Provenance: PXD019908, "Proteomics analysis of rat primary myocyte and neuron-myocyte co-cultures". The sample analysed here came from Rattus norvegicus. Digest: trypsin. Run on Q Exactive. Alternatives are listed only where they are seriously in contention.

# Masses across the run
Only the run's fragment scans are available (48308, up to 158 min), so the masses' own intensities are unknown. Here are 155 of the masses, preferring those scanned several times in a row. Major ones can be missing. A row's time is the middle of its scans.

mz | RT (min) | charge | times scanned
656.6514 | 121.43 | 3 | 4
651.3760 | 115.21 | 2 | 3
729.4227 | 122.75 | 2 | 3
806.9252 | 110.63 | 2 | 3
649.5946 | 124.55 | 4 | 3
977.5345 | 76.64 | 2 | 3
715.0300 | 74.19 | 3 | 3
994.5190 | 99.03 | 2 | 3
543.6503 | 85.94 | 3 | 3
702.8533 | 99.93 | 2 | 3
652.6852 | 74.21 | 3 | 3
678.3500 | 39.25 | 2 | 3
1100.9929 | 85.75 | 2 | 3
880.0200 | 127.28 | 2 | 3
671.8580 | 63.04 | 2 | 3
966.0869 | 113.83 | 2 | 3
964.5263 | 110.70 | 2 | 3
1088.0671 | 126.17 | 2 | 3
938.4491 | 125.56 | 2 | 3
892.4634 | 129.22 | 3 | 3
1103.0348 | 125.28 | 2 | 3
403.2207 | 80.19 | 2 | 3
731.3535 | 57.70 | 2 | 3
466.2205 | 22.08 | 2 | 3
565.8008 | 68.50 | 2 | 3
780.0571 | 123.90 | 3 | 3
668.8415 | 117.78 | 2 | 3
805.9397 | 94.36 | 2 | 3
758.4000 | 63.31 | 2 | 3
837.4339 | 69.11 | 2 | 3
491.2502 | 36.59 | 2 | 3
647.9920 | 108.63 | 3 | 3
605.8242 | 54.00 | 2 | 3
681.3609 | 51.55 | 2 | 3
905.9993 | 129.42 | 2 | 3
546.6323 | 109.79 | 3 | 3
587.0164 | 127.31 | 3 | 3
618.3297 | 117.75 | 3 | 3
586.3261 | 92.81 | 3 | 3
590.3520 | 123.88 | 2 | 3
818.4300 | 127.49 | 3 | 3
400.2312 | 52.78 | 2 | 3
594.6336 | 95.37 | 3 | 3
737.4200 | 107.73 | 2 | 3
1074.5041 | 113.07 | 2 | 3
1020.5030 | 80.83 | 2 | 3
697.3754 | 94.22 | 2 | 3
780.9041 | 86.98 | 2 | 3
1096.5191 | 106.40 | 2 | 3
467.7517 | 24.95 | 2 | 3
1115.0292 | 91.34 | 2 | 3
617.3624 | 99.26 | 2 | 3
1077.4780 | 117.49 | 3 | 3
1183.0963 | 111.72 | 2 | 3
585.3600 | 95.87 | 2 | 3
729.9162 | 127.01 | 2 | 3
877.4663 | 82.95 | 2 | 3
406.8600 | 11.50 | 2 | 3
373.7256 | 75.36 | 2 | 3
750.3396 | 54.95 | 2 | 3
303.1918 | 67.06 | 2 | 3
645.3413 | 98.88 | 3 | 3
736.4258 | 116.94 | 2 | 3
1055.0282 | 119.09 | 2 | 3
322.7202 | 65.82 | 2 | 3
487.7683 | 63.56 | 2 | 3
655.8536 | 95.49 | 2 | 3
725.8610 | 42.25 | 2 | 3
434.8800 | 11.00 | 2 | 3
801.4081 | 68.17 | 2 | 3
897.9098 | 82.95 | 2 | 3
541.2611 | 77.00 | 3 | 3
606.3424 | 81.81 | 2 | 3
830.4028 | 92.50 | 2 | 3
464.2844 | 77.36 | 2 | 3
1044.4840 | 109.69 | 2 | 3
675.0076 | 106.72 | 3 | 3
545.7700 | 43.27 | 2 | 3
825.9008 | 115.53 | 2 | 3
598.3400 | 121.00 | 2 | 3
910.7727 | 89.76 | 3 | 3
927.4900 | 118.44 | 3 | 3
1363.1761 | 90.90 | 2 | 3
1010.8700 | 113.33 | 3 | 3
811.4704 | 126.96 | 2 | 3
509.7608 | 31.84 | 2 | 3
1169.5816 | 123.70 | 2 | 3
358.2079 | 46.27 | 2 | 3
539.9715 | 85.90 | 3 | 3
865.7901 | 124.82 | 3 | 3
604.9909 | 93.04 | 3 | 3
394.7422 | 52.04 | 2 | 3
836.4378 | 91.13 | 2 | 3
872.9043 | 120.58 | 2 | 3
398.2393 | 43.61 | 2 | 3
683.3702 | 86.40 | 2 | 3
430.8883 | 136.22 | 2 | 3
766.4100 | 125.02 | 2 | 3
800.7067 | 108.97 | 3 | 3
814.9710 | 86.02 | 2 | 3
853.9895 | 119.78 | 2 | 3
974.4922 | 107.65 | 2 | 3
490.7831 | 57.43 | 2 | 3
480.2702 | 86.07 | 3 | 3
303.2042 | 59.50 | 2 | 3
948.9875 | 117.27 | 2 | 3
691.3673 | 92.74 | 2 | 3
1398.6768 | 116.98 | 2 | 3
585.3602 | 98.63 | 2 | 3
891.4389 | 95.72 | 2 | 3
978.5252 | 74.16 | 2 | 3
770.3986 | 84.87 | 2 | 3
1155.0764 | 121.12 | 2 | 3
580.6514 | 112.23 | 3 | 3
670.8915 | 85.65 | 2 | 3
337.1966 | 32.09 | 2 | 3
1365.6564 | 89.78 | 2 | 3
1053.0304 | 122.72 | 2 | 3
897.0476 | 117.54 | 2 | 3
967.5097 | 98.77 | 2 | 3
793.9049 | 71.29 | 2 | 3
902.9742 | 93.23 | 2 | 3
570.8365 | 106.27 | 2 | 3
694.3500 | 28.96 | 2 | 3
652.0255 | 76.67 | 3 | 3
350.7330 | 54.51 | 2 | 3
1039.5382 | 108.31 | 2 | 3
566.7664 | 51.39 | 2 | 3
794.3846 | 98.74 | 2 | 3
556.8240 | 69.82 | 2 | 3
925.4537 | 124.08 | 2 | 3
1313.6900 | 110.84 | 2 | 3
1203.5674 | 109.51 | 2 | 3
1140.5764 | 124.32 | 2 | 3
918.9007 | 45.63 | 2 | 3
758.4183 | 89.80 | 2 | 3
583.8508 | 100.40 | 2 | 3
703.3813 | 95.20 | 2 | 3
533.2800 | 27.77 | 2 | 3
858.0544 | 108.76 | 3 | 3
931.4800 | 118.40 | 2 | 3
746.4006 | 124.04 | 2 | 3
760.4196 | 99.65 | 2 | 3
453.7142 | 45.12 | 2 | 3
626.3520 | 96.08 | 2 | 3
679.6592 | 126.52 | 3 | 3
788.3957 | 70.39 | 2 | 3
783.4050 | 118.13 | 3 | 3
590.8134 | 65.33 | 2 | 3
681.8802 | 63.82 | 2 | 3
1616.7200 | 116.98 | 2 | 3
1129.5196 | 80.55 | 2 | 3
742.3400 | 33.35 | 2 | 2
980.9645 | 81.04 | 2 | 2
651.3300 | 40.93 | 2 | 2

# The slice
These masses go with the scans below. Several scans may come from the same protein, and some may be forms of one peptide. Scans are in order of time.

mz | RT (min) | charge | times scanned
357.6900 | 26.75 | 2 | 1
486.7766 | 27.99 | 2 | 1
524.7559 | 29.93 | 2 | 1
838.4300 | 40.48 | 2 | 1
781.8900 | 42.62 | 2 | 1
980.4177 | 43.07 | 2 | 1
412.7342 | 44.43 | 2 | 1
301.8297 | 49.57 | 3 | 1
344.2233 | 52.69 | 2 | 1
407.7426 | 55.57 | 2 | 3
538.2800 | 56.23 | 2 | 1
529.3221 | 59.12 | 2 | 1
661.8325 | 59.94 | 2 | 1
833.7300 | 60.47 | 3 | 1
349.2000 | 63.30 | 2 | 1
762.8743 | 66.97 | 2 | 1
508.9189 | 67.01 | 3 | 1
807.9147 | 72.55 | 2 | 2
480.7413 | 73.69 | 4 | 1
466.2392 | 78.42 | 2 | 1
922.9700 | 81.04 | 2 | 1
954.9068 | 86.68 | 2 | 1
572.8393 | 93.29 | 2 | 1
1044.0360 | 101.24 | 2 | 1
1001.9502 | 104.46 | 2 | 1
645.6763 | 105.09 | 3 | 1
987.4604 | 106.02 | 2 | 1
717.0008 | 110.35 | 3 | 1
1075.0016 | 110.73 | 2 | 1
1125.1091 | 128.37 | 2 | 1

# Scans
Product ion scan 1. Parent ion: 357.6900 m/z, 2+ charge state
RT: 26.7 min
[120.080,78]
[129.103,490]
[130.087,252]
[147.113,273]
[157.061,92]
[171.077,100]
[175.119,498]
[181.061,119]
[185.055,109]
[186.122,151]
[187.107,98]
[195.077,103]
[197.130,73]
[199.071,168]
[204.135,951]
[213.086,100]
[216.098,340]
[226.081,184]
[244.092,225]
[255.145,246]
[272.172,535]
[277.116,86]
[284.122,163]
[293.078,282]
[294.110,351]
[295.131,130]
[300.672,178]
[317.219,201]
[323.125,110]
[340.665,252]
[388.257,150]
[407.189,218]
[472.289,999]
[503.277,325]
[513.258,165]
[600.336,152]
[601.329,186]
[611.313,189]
Explained peaks:
| m/z | ion |
|---|---|
| 147.113 | y1 |
| 204.135 | y2 |
| 317.219 | y3 |
| 388.257 | y4 |
| 503.277 | y5 |
| 600.336 | y6 |
| 300.672 | y6 2+ |
| 129.103 | y1-H2O |
| 130.087 | y1-NH3 |
| 186.122 | y2-H2O |
| 187.107 | y2-NH3 |
| 195.077 | b2-NH3 |
Possible sequences:
  NPDAIGK, probability 90%
From: NADH dehydrogenase [ubiquinone] 1 alpha subcomplex subunit 9, mitochondrial (Ndufa9, Q5BK63) (or a close relative)

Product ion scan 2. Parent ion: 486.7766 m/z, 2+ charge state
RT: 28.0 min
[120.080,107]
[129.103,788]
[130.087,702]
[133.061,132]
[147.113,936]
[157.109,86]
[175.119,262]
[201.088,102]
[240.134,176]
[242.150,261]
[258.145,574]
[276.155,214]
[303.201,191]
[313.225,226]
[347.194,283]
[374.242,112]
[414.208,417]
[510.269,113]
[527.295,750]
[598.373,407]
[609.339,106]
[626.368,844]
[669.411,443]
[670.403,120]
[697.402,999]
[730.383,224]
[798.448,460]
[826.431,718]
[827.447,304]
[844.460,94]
Explained peaks:
| m/z | ion |
|---|---|
| 147.113 | y1 |
| 276.155 | y2 |
| 347.194 | y3 |
| 414.208 | b3 |
| 527.295 | b4 |
| 626.368 | b5 |
| 697.402 | b6 |
| 129.103 | y1-H2O |
| 130.087 | y1-NH3 |
| 258.145 | y2-H2O |
| 798.448 | y7-H2O |
| 510.269 | b4-NH3 |
| 609.339 | b5-NH3 |
| 598.373 | a5 |
| 669.411 | a6 |
| 201.088 | int AE |
Possible sequences:
  RQEIVAEK, probability 99%
From: Coronin (Coro1c, A6J220)

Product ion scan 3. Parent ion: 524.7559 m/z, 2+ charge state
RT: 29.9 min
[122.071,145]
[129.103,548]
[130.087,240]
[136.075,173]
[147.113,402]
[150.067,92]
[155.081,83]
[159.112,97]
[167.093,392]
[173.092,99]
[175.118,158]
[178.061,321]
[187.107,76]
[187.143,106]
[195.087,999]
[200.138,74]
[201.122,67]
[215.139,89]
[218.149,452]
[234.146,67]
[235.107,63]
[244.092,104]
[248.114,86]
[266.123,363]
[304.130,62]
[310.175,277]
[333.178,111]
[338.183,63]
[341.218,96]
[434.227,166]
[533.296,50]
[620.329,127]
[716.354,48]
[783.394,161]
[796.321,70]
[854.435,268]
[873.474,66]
Explained peaks:
| m/z | ion |
|---|---|
| 147.113 | y1 |
| 218.149 | y2 |
| 333.178 | y3 |
| 434.227 | y4 |
| 533.296 | y5 |
| 620.329 | y6 |
| 783.394 | y7 |
| 854.435 | y8 |
| 195.087 | b2 |
| 266.123 | b3 |
| 129.103 | y1-H2O |
| 130.087 | y1-NH3 |
| 200.138 | y2-H2O |
| 201.122 | y2-NH3 |
| 248.114 | b3-H2O |
| 167.093 | a2 |
| 159.112 | int SV-CO |
| 187.107 | int SV |
| 235.107 | int AY |
| 136.075 | imm(Y) |
Possible sequences:
  GHAYSVTDAK, probability 99%
From: Calpain-1 catalytic subunit (Capn1, P97571)

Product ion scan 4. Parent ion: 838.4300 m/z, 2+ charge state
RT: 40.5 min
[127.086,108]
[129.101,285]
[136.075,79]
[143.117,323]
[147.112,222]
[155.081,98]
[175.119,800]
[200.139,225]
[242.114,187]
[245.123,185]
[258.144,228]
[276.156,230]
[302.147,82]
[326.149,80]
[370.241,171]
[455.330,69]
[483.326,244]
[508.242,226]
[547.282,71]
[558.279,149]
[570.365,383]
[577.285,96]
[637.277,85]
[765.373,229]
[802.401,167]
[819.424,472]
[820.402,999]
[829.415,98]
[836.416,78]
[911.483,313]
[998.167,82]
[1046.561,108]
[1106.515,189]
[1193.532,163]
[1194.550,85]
Explained peaks:
| m/z | ion |
|---|---|
| 147.112 | y1 |
| 276.156 | y2 |
| 508.242 | y4 |
| 637.277 | y5 |
| 765.373 | y6 |
| 1106.515 | y9 |
| 1193.532 | y10 |
| 370.241 | b4 |
| 483.326 | b5 |
| 570.365 | b6 |
| 911.483 | b9 |
| 129.101 | y1-H2O |
| 258.144 | y2-H2O |
| 143.117 | a2 |
| 200.139 | a3 |
| 455.330 | a5 |
| 829.415 | precursor-H2O 2+ |
Possible sequences:
  LGGK(me)LSPEDKETMEK, probability 85%
From: Endoplasmic reticulum chaperone BiP (Hspa5, P06761)

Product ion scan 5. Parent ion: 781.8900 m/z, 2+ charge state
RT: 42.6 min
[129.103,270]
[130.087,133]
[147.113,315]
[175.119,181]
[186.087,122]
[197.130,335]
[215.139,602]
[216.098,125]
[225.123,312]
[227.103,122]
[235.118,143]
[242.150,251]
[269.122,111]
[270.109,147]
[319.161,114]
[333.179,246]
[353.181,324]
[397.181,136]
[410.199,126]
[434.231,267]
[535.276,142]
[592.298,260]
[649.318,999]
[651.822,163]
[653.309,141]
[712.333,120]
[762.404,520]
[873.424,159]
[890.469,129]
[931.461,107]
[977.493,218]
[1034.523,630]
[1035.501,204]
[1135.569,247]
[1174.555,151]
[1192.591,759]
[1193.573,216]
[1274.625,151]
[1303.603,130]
Explained peaks:
| m/z | ion |
|---|---|
| 147.113 | y1 |
| 333.179 | y3 |
| 434.231 | y4 |
| 535.276 | y5 |
| 592.298 | y6 |
| 649.318 | y7 |
| 762.404 | y8 |
| 890.469 | y9 |
| 977.493 | y10 |
| 1034.523 | y11 |
| 1135.569 | y12 |
| 1192.591 | y13 |
| 129.103 | y1-H2O |
| 130.087 | y1-NH3 |
| 1303.603 | y14-NH3 |
| 651.822 | y14-H2O 2+ |
| 225.123 | b2-H2O |
| 353.181 | b3-H2O |
| 215.139 | a2 |
| 216.098 | int SQ |
| 242.150 | int LQ |
Possible sequences:
  ELQGTGSQLGGTTGEK, probability 90%
From: Translation initiation factor eIF2B subunit delta (Eif2b4, Q63186)

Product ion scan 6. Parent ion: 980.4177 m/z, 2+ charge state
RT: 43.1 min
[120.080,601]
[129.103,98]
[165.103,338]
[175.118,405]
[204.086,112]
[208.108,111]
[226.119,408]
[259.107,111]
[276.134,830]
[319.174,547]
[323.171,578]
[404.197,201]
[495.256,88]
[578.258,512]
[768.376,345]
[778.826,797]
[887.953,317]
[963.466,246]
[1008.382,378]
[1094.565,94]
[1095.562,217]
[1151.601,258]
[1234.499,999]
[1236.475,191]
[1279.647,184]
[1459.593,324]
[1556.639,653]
Explained peaks:
| m/z | ion |
|---|---|
| 175.118 | y1 |
| 319.174 | y3 |
| 578.258 | y6 |
| 1008.382 | y10 |
| 1234.499 | y12 |
| 1459.593 | y14 |
| 1556.639 | y15 |
| 778.826 | y15 2+ |
| 276.134 | b2 |
| 404.197 | b3 |
| 259.107 | b2-NH3 |
| 226.119 | int QP |
| 323.171 | int QPP |
| 120.080 | imm(F) |
Possible sequences:
  FQQPPQPEGEEDGSDGSR, probability 90%
From: tRNA (cytosine(34)-C(5))-methyltransferase (Nsun2, D4A3S8)

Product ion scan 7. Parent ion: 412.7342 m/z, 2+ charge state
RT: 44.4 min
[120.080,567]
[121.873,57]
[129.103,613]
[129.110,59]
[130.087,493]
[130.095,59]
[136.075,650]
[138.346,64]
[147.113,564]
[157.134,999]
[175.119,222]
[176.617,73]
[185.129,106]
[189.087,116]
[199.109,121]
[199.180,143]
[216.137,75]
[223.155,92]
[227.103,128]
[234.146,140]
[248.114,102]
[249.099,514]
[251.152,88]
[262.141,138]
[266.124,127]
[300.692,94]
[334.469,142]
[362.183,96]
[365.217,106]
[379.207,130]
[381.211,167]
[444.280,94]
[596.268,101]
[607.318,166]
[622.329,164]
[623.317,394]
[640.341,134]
Explained peaks: no ion series assigned
Possible sequences: unknown

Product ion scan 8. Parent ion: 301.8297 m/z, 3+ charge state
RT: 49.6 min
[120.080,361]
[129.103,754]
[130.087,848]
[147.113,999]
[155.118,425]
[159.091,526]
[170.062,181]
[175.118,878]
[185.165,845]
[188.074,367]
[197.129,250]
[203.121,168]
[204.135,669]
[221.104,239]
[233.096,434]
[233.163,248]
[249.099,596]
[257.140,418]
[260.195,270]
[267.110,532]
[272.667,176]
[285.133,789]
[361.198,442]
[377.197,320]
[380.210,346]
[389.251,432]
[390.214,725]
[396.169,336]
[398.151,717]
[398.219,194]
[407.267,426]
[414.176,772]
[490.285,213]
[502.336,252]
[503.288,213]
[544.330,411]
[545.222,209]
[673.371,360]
Explained peaks:
| m/z | ion |
|---|---|
| 147.113 | y1 |
| 260.195 | y2 |
| 407.267 | y3 |
| 204.135 | y3 2+ |
| 544.330 | y4 |
| 272.667 | y4 2+ |
| 673.371 | y5 |
| 129.103 | y1-H2O |
| 130.087 | y1-NH3 |
| 203.121 | a2 |
| 396.169 | int EHF-H2O |
| 398.151 | int MEH |
| 398.219 | int HFI |
| 414.176 | int EHF |
| 545.222 | int MEHF |
| 120.080 | imm(F) |
Possible sequences:
  VMEHFIK, probability 99%
From: Endoplasmic reticulum chaperone BiP (Hspa5, P06761)

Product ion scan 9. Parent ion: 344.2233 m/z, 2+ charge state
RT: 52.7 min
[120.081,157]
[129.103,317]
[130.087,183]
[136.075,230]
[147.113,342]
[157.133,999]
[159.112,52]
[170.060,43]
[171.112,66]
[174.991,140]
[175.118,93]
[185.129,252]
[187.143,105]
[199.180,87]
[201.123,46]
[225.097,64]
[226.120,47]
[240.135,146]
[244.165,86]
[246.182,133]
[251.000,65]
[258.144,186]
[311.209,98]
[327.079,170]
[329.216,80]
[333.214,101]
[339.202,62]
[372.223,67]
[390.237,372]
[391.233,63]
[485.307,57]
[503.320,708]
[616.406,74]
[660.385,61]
Explained peaks:
| m/z | ion |
|---|---|
| 147.113 | y1 |
| 246.182 | y2 |
| 333.214 | y3 |
| 390.237 | y4 |
| 503.320 | y5 |
| 616.406 | y6 |
| 185.129 | b2 |
| 129.103 | y1-H2O |
| 130.087 | y1-NH3 |
| 372.223 | y4-H2O |
| 485.307 | y5-H2O |
| 157.133 | a2 |
| 171.112 | int LG |
| 240.135 | int LGS-H2O |
| 258.144 | int LGS |
Possible sequences:
  ALLGSVK, probability 99%
From: 116 kDa U5 small nuclear ribonucleoprotein component (Eftud2, F1LM66)

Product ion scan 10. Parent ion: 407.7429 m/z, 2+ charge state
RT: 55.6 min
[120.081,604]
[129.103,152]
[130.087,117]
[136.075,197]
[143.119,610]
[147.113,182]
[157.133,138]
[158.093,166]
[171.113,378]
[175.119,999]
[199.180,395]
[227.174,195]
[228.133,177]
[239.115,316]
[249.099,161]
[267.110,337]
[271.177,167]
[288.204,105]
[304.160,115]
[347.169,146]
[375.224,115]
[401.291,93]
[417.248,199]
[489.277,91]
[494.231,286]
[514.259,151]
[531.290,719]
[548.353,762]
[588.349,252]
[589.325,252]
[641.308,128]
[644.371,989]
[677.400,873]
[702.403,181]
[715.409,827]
Explained peaks:
| m/z | ion |
|---|---|
| 175.119 | y1 |
| 304.160 | y2 |
| 417.248 | y3 |
| 531.290 | y4 |
| 644.371 | y5 |
| 715.409 | y6 |
| 171.113 | b2 |
| 158.093 | y1-NH3 |
| 514.259 | y4-NH3 |
| 143.119 | a2 |
| 228.133 | int LN |
Possible sequences:
  VALNLER, probability 99%
From: SPRY domain-containing protein 4 (Spryd4, Q4FZT8)

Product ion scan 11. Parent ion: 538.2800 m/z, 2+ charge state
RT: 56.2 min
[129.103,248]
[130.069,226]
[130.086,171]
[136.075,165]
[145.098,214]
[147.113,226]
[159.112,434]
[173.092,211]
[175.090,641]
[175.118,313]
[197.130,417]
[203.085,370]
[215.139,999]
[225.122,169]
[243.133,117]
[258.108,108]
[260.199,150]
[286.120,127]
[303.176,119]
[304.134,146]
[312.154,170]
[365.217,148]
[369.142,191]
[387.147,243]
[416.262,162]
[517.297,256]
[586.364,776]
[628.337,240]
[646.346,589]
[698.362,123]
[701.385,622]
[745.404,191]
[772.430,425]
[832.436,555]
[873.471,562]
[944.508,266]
Explained peaks:
| m/z | ion |
|---|---|
| 175.118 | y1 |
| 303.176 | y2 |
| 416.262 | y3 |
| 586.364 | y5 |
| 701.385 | y6 |
| 772.430 | y7 |
| 873.471 | y8 |
| 944.508 | y9 |
| 203.085 | b2 |
| 304.134 | b3 |
| 286.120 | b3-H2O |
| 175.090 | a2 |
| 145.098 | int AT-CO |
| 173.092 | int AT |
Possible sequences:
  MATADGLIQR, probability 99%
From: Glucosidase II alpha subunit (Ganab, D3ZAN3)

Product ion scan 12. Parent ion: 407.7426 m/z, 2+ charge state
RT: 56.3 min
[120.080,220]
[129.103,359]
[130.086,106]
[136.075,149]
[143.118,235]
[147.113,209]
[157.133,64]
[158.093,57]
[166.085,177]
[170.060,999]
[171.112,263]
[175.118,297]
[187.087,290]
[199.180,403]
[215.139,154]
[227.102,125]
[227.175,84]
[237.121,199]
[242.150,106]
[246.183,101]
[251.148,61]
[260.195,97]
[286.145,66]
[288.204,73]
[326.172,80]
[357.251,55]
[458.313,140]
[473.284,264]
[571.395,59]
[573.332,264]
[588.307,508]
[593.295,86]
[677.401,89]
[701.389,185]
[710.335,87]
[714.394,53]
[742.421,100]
Explained peaks:
| m/z | ion |
|---|---|
| 175.118 | y1 |
| 458.313 | y4 |
| 573.332 | y5 |
| 701.389 | y7 |
| 171.112 | b2 |
| 242.150 | b3 |
| 158.093 | y1-NH3 |
| 143.118 | a2 |
Possible sequences:
  LGADILGR, probability 75%
  LGADLLGR, probability 10%
  LLDGLQR, probability 10%
From: Phosphatidylinositol-4,5-bisphosphate 4-phosphatase (Pip4p1, A0A8I6GLH6)

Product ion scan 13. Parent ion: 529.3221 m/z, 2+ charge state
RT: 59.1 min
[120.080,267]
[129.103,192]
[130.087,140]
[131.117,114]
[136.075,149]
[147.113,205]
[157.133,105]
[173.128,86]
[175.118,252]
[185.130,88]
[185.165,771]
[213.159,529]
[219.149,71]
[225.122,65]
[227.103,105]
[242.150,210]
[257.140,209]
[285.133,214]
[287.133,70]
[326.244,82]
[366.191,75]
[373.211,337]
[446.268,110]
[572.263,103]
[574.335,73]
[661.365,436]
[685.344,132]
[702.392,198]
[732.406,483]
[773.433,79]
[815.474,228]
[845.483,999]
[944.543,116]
Explained peaks:
| m/z | ion |
|---|---|
| 175.118 | y1 |
| 446.268 | y4 |
| 574.335 | y5 |
| 661.365 | y6 |
| 732.406 | y7 |
| 845.483 | y8 |
| 944.543 | y9 |
| 213.159 | b2 |
| 326.244 | b3 |
| 185.165 | a2 |
| 157.133 | int LA-CO |
| 185.130 | int LA |
| 287.133 | int ASQ |
Possible sequences:
  IVLASQAISR, probability 99%
From: Translation initiation factor eIF2B subunit delta (Eif2b4, Q63186)

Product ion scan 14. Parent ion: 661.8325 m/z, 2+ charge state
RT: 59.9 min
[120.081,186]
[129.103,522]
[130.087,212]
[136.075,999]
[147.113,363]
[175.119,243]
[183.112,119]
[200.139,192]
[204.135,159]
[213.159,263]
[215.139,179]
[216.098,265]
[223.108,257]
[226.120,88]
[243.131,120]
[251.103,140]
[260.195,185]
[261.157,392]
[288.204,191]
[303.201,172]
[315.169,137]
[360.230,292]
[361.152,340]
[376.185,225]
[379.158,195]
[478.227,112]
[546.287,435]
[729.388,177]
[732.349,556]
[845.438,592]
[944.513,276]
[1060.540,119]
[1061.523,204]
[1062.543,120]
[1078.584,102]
Explained peaks: no ion series assigned
Possible sequences: unknown

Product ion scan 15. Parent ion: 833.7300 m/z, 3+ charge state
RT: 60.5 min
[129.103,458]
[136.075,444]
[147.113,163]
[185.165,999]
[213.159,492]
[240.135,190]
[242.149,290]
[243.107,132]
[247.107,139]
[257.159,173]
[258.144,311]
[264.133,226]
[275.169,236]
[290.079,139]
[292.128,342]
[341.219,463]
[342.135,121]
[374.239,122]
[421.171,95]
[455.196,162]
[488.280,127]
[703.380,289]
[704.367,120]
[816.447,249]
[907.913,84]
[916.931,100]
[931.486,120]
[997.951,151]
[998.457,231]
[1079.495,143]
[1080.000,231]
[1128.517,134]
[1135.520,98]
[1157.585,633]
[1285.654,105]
Explained peaks:
| m/z | ion |
|---|---|
| 147.113 | y1 |
| 275.169 | y2 |
| 374.239 | y3 |
| 488.280 | y4 |
| 703.380 | y7 |
| 816.447 | y8 |
| 931.486 | y9 |
| 1157.585 | y11 |
| 1285.654 | y12 |
| 997.951 | y17 2+ |
| 1079.495 | y18 2+ |
| 213.159 | b2 |
| 341.219 | b3 |
| 129.103 | y1-H2O |
| 257.159 | y2-H2O |
| 258.144 | y2-NH3 |
| 907.913 | y16-NH3 2+ |
| 185.165 | a2 |
| 242.149 | int LQ |
| 264.133 | int QY-CO |
| 290.079 | int EC(cam) |
| 292.128 | int QY |
| 421.171 | int YQE |
| 136.075 | imm(Y) |
| 998.457 | y17 2+ isotope |
| 1080.000 | y18 2+ isotope |
Possible sequences:
  VLQYYQEC(cam)EKPEDLGSANVQK selected as M+1, probability 65%
  VLQYYQ(deam)EC(cam)EKPEDLGSANVQK, probability 25%
A deamidated peptide is hard to tell from a heavier isotope of the unmodified one.
From: Mitochondrial carrier 2 (Mtch2, A0A8I6AK45)

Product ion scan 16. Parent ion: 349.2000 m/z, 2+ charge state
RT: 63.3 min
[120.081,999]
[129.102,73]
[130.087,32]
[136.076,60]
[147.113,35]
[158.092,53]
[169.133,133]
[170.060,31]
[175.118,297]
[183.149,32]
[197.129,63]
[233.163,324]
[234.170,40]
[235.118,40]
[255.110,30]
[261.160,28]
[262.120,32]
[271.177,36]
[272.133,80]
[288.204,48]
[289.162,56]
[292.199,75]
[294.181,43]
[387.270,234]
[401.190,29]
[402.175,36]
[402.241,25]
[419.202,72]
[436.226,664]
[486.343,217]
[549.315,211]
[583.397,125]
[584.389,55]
Explained peaks: no ion series assigned
Possible sequences: unassigned

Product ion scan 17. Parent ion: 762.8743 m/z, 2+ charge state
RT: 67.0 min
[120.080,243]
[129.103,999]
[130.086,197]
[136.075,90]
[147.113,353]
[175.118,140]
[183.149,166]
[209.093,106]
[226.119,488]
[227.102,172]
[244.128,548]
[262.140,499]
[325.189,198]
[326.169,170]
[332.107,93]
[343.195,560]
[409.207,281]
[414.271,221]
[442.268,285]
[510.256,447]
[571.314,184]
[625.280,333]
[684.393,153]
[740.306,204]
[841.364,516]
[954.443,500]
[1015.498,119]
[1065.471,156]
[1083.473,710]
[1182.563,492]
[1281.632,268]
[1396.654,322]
Explained peaks:
| m/z | ion |
|---|---|
| 147.113 | y1 |
| 262.140 | y2 |
| 409.207 | y3 |
| 510.256 | y4 |
| 625.280 | y5 |
| 740.306 | y6 |
| 841.364 | y7 |
| 954.443 | y8 |
| 1083.473 | y9 |
| 1182.563 | y10 |
| 1281.632 | y11 |
| 1396.654 | y12 |
| 244.128 | b2 |
| 343.195 | b3 |
| 442.268 | b4 |
| 571.314 | b5 |
| 684.393 | b6 |
| 1015.498 | b9 |
| 129.103 | y1-H2O |
| 130.086 | y1-NH3 |
| 1065.471 | y9-H2O |
| 226.119 | b2-H2O |
| 227.102 | b2-NH3 |
| 325.189 | b3-H2O |
| 326.169 | b3-NH3 |
| 414.271 | a4 |
| 332.107 | int TDD |
| 120.080 | imm(F) |
Possible sequences:
  KDVVELTDDTFDK, probability 99%
From: Protein disulfide-isomerase A6 (Pdia6, Q63081)

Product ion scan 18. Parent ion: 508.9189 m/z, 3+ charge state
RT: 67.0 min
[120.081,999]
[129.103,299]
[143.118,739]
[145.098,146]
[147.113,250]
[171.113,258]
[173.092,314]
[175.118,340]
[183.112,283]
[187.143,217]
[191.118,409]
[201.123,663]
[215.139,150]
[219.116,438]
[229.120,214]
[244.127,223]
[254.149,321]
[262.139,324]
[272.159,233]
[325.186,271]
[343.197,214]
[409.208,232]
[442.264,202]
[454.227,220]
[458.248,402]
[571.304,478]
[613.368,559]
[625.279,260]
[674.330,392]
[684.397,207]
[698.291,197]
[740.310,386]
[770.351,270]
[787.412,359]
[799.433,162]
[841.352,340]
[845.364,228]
Same neutral mass as scan 17, at another charge and at about the same time. Shared peaks include scan 17's b5, b6, y1, y2, y3, y5, y6 and y7.
Explained peaks:
| m/z | ion |
|---|---|
| 147.113 | y1 |
| 262.139 | y2 |
| 409.208 | y3 |
| 625.279 | y5 |
| 740.310 | y6 |
| 841.352 | y7 |
| 244.127 | b2 |
| 343.197 | b3 |
| 442.264 | b4 |
| 571.304 | b5 |
| 684.397 | b6 |
| 129.103 | y1-H2O |
| 325.186 | b3-H2O |
| 120.081 | imm(F) |
Possible sequences:
  KDVVELTDDTFDK, probability 99%
From: Protein disulfide-isomerase A6 (Pdia6, Q63081)

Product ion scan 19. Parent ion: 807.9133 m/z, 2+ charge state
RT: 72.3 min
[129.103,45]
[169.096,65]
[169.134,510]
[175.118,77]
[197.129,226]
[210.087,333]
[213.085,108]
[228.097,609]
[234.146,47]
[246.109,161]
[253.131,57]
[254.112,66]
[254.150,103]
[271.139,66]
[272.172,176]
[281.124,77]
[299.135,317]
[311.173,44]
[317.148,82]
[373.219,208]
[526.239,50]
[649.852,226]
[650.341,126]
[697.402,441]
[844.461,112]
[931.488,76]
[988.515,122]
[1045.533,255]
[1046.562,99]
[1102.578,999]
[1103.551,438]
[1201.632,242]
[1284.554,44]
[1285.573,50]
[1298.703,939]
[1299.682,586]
Explained peaks:
| m/z | ion |
|---|---|
| 175.118 | y1 |
| 272.172 | y2 |
| 373.219 | y3 |
| 697.402 | y6 |
| 844.461 | y7 |
| 931.488 | y8 |
| 988.515 | y9 |
| 1045.533 | y10 |
| 1102.578 | y11 |
| 1201.632 | y12 |
| 1298.703 | y13 |
| 649.852 | y13 2+ |
| 246.109 | b3 |
| 317.148 | b4 |
| 228.097 | b3-H2O |
| 299.135 | b4-H2O |
| 169.096 | int AP |
| 169.134 | int PV-CO |
| 197.129 | int PV |
| 254.150 | int PVG |
| 271.139 | int VGGG |
| 311.173 | int PVGG |
Possible sequences:
  GSTAPVGGGSFPNITPR, probability 99%
From: Protein disulfide-isomerase A6 (Pdia6, Q63081)

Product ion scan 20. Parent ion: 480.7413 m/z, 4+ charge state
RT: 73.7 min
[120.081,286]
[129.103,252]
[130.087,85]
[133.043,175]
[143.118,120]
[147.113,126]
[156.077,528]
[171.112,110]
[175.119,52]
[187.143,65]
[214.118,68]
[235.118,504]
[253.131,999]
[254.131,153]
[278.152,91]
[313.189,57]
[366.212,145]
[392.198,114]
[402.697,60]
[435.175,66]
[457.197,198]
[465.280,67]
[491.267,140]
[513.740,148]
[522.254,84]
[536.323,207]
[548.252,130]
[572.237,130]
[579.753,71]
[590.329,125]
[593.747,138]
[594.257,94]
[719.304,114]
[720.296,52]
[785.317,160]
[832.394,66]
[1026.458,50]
Explained peaks:
| m/z | ion |
|---|---|
| 156.077 | y1 |
| 253.131 | y2 |
| 366.212 | y3 |
| 465.280 | y4 |
| 536.323 | y5 |
| 785.317 | b6 |
| 457.197 | b7 2+ |
| 1026.458 | b8 |
| 513.740 | b8 2+ |
| 593.747 | b9 2+ |
| 235.118 | y2-H2O |
| 143.118 | int VA-CO |
| 171.112 | int VA |
| 133.043 | imm(C(cam)) |
Possible sequences:
  KTC(cam)EEHQLC(cam)VVAVLPH, probability 99%
From: Protein disulfide-isomerase A6 (Pdia6, Q63081)

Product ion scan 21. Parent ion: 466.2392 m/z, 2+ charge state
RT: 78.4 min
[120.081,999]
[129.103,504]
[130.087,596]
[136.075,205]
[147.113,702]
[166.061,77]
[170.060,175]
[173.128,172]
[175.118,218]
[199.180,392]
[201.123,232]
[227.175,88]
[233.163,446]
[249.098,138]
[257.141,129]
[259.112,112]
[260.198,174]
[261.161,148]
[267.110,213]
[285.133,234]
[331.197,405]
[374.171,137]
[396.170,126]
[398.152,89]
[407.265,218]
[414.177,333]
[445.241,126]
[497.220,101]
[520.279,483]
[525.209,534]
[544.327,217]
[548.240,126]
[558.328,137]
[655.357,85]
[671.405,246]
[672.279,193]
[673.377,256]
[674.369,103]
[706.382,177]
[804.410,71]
Against scan 8, the neutral mass is about 28.00 Da heavier. Recurring here: that scan's y1, y2, y3, y4 and y5.
Explained peaks:
| m/z | ion |
|---|---|
| 147.113 | y1 |
| 260.198 | y2 |
| 407.265 | y3 |
| 544.327 | y4 |
| 673.377 | y5 |
| 804.410 | y6 |
| 259.112 | b2 |
| 525.209 | b4 |
| 672.279 | b5 |
| 129.103 | y1-H2O |
| 130.087 | y1-NH3 |
| 655.357 | y5-H2O |
| 497.220 | a4 |
| 233.163 | int FI-CO |
| 249.098 | int EH-H2O |
| 257.141 | int HF-CO |
| 261.161 | int FI |
| 267.110 | int EH |
| 285.133 | int HF |
| 396.170 | int EHF-H2O |
| 398.152 | int MEH |
| 414.177 | int EHF |
| 120.081 | imm(F) |
Possible sequences:
  (fo)-VMEHFIK, probability 90%
From: Endoplasmic reticulum chaperone BiP (Hspa5, P06761)

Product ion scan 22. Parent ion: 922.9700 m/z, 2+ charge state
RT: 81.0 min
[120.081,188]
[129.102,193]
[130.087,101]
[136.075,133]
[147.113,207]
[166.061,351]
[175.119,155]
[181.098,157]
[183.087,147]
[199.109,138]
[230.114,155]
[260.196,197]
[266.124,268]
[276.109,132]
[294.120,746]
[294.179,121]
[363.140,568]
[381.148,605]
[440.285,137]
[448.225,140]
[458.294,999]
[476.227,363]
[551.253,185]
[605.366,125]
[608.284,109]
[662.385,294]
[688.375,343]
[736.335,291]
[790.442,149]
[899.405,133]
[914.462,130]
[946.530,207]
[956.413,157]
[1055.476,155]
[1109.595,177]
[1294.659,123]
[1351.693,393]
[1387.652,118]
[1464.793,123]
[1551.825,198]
Explained peaks:
| m/z | ion |
|---|---|
| 147.113 | y1 |
| 260.196 | y2 |
| 458.294 | y4 |
| 605.366 | y5 |
| 662.385 | y6 |
| 790.442 | y7 |
| 946.530 | y9 |
| 1109.595 | y10 |
| 1294.659 | y12 |
| 1351.693 | y13 |
| 1464.793 | y14 |
| 1551.825 | y15 |
| 166.061 | b1 |
| 294.120 | b2 |
| 381.148 | b3 |
| 551.253 | b5 |
| 608.284 | b6 |
| 736.335 | b7 |
| 899.405 | b8 |
| 956.413 | b9 |
| 1055.476 | b10 |
| 1387.652 | b13 |
| 129.102 | y1-H2O |
| 130.087 | y1-NH3 |
| 440.285 | y4-H2O |
| 276.109 | b2-H2O |
| 363.140 | b3-H2O |
| 476.227 | b4-H2O |
| 266.124 | a2 |
| 914.462 | precursor-NH3 2+ |
| 181.098 | int PT-H2O |
| 199.109 | int PT |
| 120.081 | imm(F) |
| 136.075 | imm(Y) |
Possible sequences:
  (fo)-HQSLGGQYGVQGFPTIK, probability 90%
From: Protein disulfide-isomerase A6 (Pdia6, Q63081)

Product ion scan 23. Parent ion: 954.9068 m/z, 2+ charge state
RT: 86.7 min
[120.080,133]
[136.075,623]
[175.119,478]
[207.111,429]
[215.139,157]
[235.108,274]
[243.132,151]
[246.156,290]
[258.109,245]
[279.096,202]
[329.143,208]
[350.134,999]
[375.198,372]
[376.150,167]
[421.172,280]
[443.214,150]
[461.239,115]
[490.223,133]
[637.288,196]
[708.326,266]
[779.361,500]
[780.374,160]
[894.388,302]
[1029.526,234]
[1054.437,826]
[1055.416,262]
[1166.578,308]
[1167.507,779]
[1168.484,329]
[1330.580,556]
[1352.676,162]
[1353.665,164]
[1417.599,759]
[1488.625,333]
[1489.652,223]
Explained peaks:
| m/z | ion |
|---|---|
| 175.119 | y1 |
| 246.156 | y2 |
| 375.198 | y3 |
| 490.223 | y4 |
| 637.288 | y5 |
| 708.326 | y6 |
| 779.361 | y7 |
| 894.388 | y8 |
| 1054.437 | y9 |
| 1167.507 | y10 |
| 1330.580 | y11 |
| 1417.599 | y12 |
| 1488.625 | y13 |
| 235.108 | b2 |
| 350.134 | b3 |
| 421.172 | b4 |
| 207.111 | a2 |
| 258.109 | int DAA |
| 279.096 | int YD |
| 120.080 | imm(F) |
| 136.075 | imm(Y) |
Possible sequences:
  AYDAASYLC(cam)DAAFDEAR, probability 99%
From: Solute carrier family 25 member 3 (Tmpo, A0A8I6AFR4)

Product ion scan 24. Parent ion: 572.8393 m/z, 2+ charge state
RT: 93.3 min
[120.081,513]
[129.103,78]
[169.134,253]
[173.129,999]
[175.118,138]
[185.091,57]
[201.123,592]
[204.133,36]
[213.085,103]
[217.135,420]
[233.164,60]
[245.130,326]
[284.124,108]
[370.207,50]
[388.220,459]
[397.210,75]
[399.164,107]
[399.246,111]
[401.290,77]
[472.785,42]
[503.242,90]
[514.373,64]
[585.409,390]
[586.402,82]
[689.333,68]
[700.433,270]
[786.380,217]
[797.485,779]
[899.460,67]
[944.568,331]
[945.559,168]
Explained peaks:
| m/z | ion |
|---|---|
| 175.118 | y1 |
| 401.290 | y3 |
| 514.373 | y4 |
| 585.409 | y5 |
| 700.433 | y6 |
| 797.485 | y7 |
| 399.246 | y7 2+ |
| 944.568 | y8 |
| 472.785 | y8 2+ |
| 201.123 | b2 |
| 173.129 | a2 |
| 185.091 | int PD-CO |
| 213.085 | int PD |
| 217.135 | int FP-CO |
| 245.130 | int FP |
| 284.124 | int PDA |
| 397.210 | int PDAI |
| 120.081 | imm(F) |
Possible sequences:
  TVFPDAIIIR, probability 99%
From: NADH dehydrogenase [ubiquinone] 1 alpha subcomplex subunit 9, mitochondrial (Ndufa9, Q5BK63)

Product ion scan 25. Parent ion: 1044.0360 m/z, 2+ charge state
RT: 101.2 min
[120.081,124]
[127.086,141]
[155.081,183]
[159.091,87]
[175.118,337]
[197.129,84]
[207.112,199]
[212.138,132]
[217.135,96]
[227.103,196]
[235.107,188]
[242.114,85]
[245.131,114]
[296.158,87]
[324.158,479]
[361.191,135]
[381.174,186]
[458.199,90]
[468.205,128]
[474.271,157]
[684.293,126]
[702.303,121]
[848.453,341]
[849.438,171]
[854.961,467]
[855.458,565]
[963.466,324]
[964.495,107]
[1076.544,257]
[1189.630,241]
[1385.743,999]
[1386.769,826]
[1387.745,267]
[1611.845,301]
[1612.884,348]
Explained peaks:
| m/z | ion |
|---|---|
| 175.118 | y1 |
| 474.271 | y4 |
| 848.453 | y8 |
| 963.466 | y9 |
| 1076.544 | y10 |
| 1189.630 | y11 |
| 1385.743 | y13 |
| 1611.845 | y15 |
| 854.961 | y16 2+ |
| 235.107 | b2 |
| 702.303 | b7 |
| 458.199 | b5-H2O |
| 684.293 | b7-H2O |
| 207.112 | a2 |
| 127.086 | int GP-CO |
| 155.081 | int GP |
| 227.103 | int PE |
| 242.114 | int SGP |
| 381.174 | int GPPE |
| 120.081 | imm(F) |
| 855.458 | y16 2+ isotope |
Possible sequences:
  SFSGPPEPVLLDSSSILADR, probability 99%
From: Protein transport protein SEC23 (Sec23a, F7F6X6)

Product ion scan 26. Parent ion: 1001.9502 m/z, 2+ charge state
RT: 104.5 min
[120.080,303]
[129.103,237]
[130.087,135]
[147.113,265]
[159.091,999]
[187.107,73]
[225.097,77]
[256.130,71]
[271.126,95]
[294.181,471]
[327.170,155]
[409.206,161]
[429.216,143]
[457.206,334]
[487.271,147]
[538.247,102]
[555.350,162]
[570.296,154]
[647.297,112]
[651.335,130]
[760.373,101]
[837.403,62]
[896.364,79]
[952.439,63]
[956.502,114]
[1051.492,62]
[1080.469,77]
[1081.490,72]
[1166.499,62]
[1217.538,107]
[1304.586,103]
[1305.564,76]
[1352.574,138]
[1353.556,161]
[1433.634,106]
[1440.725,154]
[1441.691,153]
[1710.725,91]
Explained peaks:
| m/z | ion |
|---|---|
| 147.113 | y1 |
| 294.181 | y2 |
| 409.206 | y3 |
| 538.247 | y4 |
| 651.335 | y5 |
| 837.403 | y7 |
| 952.439 | y8 |
| 1080.469 | y9 |
| 1217.538 | y10 |
| 1304.586 | y11 |
| 1433.634 | y12 |
| 271.126 | b2 |
| 457.206 | b3 |
| 570.296 | b4 |
| 1051.492 | b8 |
| 1166.499 | b9 |
| 1352.574 | b11 |
| 129.103 | y1-H2O |
| 130.087 | y1-NH3 |
| 429.216 | a3 |
| 225.097 | int SH |
| 120.080 | imm(F) |
| 159.091 | imm(W) |
Possible sequences:
  (fo)-IEWLESHQDADIEDFK, probability 90%
From: Endoplasmic reticulum chaperone BiP (Hspa5, P06761)

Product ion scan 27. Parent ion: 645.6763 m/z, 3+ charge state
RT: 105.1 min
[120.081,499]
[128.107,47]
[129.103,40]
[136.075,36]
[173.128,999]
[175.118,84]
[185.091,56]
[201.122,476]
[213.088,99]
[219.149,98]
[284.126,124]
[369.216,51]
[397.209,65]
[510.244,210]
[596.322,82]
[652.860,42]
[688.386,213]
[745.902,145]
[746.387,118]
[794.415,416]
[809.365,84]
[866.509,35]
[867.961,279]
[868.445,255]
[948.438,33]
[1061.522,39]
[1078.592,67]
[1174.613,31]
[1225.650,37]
Relative to scan 24, the neutral mass is about 790.34 Da heavier. The peaks in common include that scan's b2 and y1. Moved by the same mass, divided by the ion's charge: that scan's y7 2+ to 794.415 (y14 2+ here), y8 2+ to 867.961 (y15 2+ here).
Explained peaks:
| m/z | ion |
|---|---|
| 175.118 | y1 |
| 510.244 | y4 |
| 809.365 | y7 |
| 596.322 | y10 2+ |
| 652.860 | y11 2+ |
| 688.386 | y12 2+ |
| 745.902 | y13 2+ |
| 794.415 | y14 2+ |
| 867.961 | y15 2+ |
| 201.122 | b2 |
| 948.438 | y8-NH3 |
| 1061.522 | y9-NH3 |
| 1174.613 | y10-NH3 |
| 173.128 | a2 |
| 185.091 | int PS |
| 213.088 | int PD |
| 284.126 | int PDA |
| 397.209 | int PDAI |
| 120.081 | imm(F) |
Possible sequences:
  TVFPDAIIIRPSDMFGR, probability 99%
From: NADH dehydrogenase [ubiquinone] 1 alpha subcomplex subunit 9, mitochondrial (Ndufa9, Q5BK63)

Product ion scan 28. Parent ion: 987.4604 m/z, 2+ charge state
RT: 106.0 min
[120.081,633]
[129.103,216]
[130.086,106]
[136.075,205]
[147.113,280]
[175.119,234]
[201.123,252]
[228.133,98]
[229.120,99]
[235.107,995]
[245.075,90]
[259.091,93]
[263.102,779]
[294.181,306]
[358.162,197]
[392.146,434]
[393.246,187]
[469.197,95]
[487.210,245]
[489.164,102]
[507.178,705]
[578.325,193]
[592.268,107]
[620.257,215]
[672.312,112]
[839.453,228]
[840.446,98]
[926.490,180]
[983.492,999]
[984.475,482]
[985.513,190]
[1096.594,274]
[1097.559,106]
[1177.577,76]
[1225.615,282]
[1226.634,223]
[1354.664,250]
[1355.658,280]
Explained peaks:
| m/z | ion |
|---|---|
| 147.113 | y1 |
| 294.181 | y2 |
| 393.246 | y3 |
| 578.325 | y5 |
| 839.453 | y8 |
| 926.490 | y9 |
| 983.492 | y10 |
| 1096.594 | y11 |
| 1225.615 | y12 |
| 1354.664 | y13 |
| 263.102 | b2 |
| 392.146 | b3 |
| 507.178 | b4 |
| 620.257 | b5 |
| 129.103 | y1-H2O |
| 130.086 | y1-NH3 |
| 489.164 | b4-H2O |
| 235.107 | a2 |
| 201.123 | int DI-CO |
| 228.133 | int QV |
| 229.120 | int DI |
| 245.075 | int ED |
| 259.091 | int EE |
| 358.162 | int EDI |
| 120.081 | imm(F) |
| 1355.658 | y13 isotope |
Possible sequences:
  DFEDIEEIGSGGFGQVFK, probability 99%
From: Interferon-induced, double-stranded RNA-activated protein kinase (Eif2ak2, Q63184)

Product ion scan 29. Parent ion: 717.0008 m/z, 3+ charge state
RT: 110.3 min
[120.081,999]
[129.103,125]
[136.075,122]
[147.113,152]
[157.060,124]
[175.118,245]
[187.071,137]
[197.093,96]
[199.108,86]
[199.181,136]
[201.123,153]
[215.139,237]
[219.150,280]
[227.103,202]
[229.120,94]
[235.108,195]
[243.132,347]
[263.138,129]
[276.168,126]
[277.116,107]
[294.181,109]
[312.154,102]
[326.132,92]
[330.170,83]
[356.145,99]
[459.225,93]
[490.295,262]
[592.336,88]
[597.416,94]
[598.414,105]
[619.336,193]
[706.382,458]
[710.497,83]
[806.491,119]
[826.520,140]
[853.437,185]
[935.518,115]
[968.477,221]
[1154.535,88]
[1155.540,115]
Explained peaks:
| m/z | ion |
|---|---|
| 175.118 | y1 |
| 276.168 | y2 |
| 490.295 | y4 |
| 619.336 | y5 |
| 706.382 | y6 |
| 853.437 | y7 |
| 968.477 | y8 |
| 1154.535 | y10 |
| 243.132 | b2 |
| 215.139 | a2 |
| 187.071 | int EG |
| 235.108 | int SF |
| 277.116 | int FE |
| 120.081 | imm(F) |
| 1155.540 | y10 isotope |
Possible sequences:
  IEIESFFEGEDFSETLTR, probability 99%
From: Endoplasmic reticulum chaperone BiP (Hspa5, P06761)

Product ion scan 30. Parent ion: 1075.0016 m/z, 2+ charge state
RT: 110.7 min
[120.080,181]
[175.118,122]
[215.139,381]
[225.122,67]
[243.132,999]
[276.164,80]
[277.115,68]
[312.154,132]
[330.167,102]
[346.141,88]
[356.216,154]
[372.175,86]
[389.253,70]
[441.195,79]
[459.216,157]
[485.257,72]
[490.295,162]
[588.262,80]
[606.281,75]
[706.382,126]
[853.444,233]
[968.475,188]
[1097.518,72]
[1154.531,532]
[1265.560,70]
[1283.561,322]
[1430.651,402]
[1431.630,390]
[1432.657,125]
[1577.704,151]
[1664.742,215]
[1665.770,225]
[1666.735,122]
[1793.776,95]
Same neutral mass as scan 29, in a different charge state and at about the same time. The peaks in common include that scan's b2, y1, y2, y4, y6, y7, y8 and y10.
Explained peaks:
| m/z | ion |
|---|---|
| 175.118 | y1 |
| 276.164 | y2 |
| 389.253 | y3 |
| 490.295 | y4 |
| 706.382 | y6 |
| 853.444 | y7 |
| 968.475 | y8 |
| 1097.518 | y9 |
| 1154.531 | y10 |
| 1283.561 | y11 |
| 1430.651 | y12 |
| 1577.704 | y13 |
| 1664.742 | y14 |
| 1793.776 | y15 |
| 243.132 | b2 |
| 356.216 | b3 |
| 485.257 | b4 |
| 1265.560 | y11-H2O |
| 225.122 | b2-H2O |
| 215.139 | a2 |
| 277.115 | int FE |
| 312.154 | int IES-H2O |
| 330.167 | int IES |
| 372.175 | int EIE |
| 120.080 | imm(F) |
Possible sequences:
  IEIESFFEGEDFSETLTR, probability 99%
From: Endoplasmic reticulum chaperone BiP (Hspa5, P06761)

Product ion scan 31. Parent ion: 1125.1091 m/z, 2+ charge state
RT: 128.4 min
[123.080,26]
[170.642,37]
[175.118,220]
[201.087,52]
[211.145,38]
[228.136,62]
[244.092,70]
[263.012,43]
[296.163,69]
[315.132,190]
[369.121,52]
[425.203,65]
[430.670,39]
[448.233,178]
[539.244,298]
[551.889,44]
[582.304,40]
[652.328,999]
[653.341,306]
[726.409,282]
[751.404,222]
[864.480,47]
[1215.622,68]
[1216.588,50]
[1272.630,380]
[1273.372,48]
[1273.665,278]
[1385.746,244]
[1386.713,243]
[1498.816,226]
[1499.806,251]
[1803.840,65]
Explained peaks:
| m/z | ion |
|---|---|
| 175.118 | y1 |
| 726.409 | y6 |
| 1215.622 | y11 |
| 1272.630 | y12 |
| 1385.746 | y13 |
| 1498.816 | y14 |
| 296.163 | b3 |
| 425.203 | b4 |
| 539.244 | b5 |
| 652.328 | b6 |
| 751.404 | b7 |
| 864.480 | b8 |
| 201.087 | int AE |
| 211.145 | int LP |
| 228.136 | int NL |
| 244.092 | int EN |
| 315.132 | int AEN |
Possible sequences:
  (pyro)-QLAENLVIIGGTSMLPGFLHR, probability 99%
From: Actin related protein 10 (Actr10, A0A8I6A8R4)

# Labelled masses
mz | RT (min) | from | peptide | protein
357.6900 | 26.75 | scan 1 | NPDAIGK | Ndufa9 (or a close relative)
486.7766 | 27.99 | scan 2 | RQEIVAEK | Coro1c
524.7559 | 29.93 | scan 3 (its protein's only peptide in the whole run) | GHAYSVTDAK | Capn1 (rests on one peptide)
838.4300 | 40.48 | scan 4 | LGGK(me)LSPEDKETMEK | Hspa5
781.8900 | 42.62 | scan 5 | ELQGTGSQLGGTTGEK | Eif2b4
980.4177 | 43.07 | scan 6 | FQQPPQPEGEEDGSDGSR | Nsun2
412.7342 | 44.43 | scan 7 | not assigned | -
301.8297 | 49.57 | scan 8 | VMEHFIK | Hspa5
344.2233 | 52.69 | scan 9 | ALLGSVK | Eftud2
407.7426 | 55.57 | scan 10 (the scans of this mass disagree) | VALNLER | Spryd4
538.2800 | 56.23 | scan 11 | MATADGLIQR | Ganab
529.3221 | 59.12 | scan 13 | IVLASQAISR | Eif2b4
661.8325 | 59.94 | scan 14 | not assigned | -
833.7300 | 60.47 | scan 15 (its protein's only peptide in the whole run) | VLQYYQEC(cam)EKPEDLGSANVQK selected as M+1 (uncertain) | Mtch2 (rests on one peptide)
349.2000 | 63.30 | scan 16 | not assigned | -
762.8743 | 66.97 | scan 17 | KDVVELTDDTFDK | Pdia6
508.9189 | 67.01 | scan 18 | KDVVELTDDTFDK | Pdia6
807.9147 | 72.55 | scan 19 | GSTAPVGGGSFPNITPR | Pdia6
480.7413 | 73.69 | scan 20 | KTC(cam)EEHQLC(cam)VVAVLPH | Pdia6
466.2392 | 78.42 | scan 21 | (fo)-VMEHFIK | Hspa5
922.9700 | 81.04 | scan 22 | (fo)-HQSLGGQYGVQGFPTIK | Pdia6
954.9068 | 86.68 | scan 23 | AYDAASYLC(cam)DAAFDEAR | Tmpo
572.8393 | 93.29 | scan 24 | TVFPDAIIIR | Ndufa9
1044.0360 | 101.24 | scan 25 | SFSGPPEPVLLDSSSILADR | Sec23a
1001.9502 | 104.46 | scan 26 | (fo)-IEWLESHQDADIEDFK | Hspa5
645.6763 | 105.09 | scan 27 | TVFPDAIIIRPSDMFGR | Ndufa9
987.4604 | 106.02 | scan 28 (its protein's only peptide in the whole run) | DFEDIEEIGSGGFGQVFK | Eif2ak2 (rests on one peptide)
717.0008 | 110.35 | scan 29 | IEIESFFEGEDFSETLTR | Hspa5
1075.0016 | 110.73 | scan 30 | IEIESFFEGEDFSETLTR | Hspa5
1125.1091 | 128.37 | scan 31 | (pyro)-QLAENLVIIGGTSMLPGFLHR | Actr10

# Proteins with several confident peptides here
- Scans 1, 24 and 27: 3 peptides of NADH dehydrogenase [ubiquinone] 1 alpha subcomplex subunit 9, mitochondrial (Ndufa9, Q5BK63). These scans cover residues 193-209 and 255-261 of its 377 residues. 1 of the peptides could also come from a close relative.
- Scans 4, 8, 21, 26, 29 and 30: 4 peptides of Endoplasmic reticulum chaperone BiP (Hspa5, P06761). These scans cover residues 262-268, 307-324, 582-596 and 602-617 of its 654 residues.
- Scans 5 and 13: 2 peptides of Translation initiation factor eIF2B subunit delta (Eif2b4, Q63186). These scans cover residues 75-90 and 313-322 of its 524 residues.
- Scans 17, 18, 19, 20 and 22: 4 peptides of Protein disulfide-isomerase A6 (Pdia6, Q63081). These scans cover residues 86-102, 160-172, 289-304 and 393-409 of its 440 residues.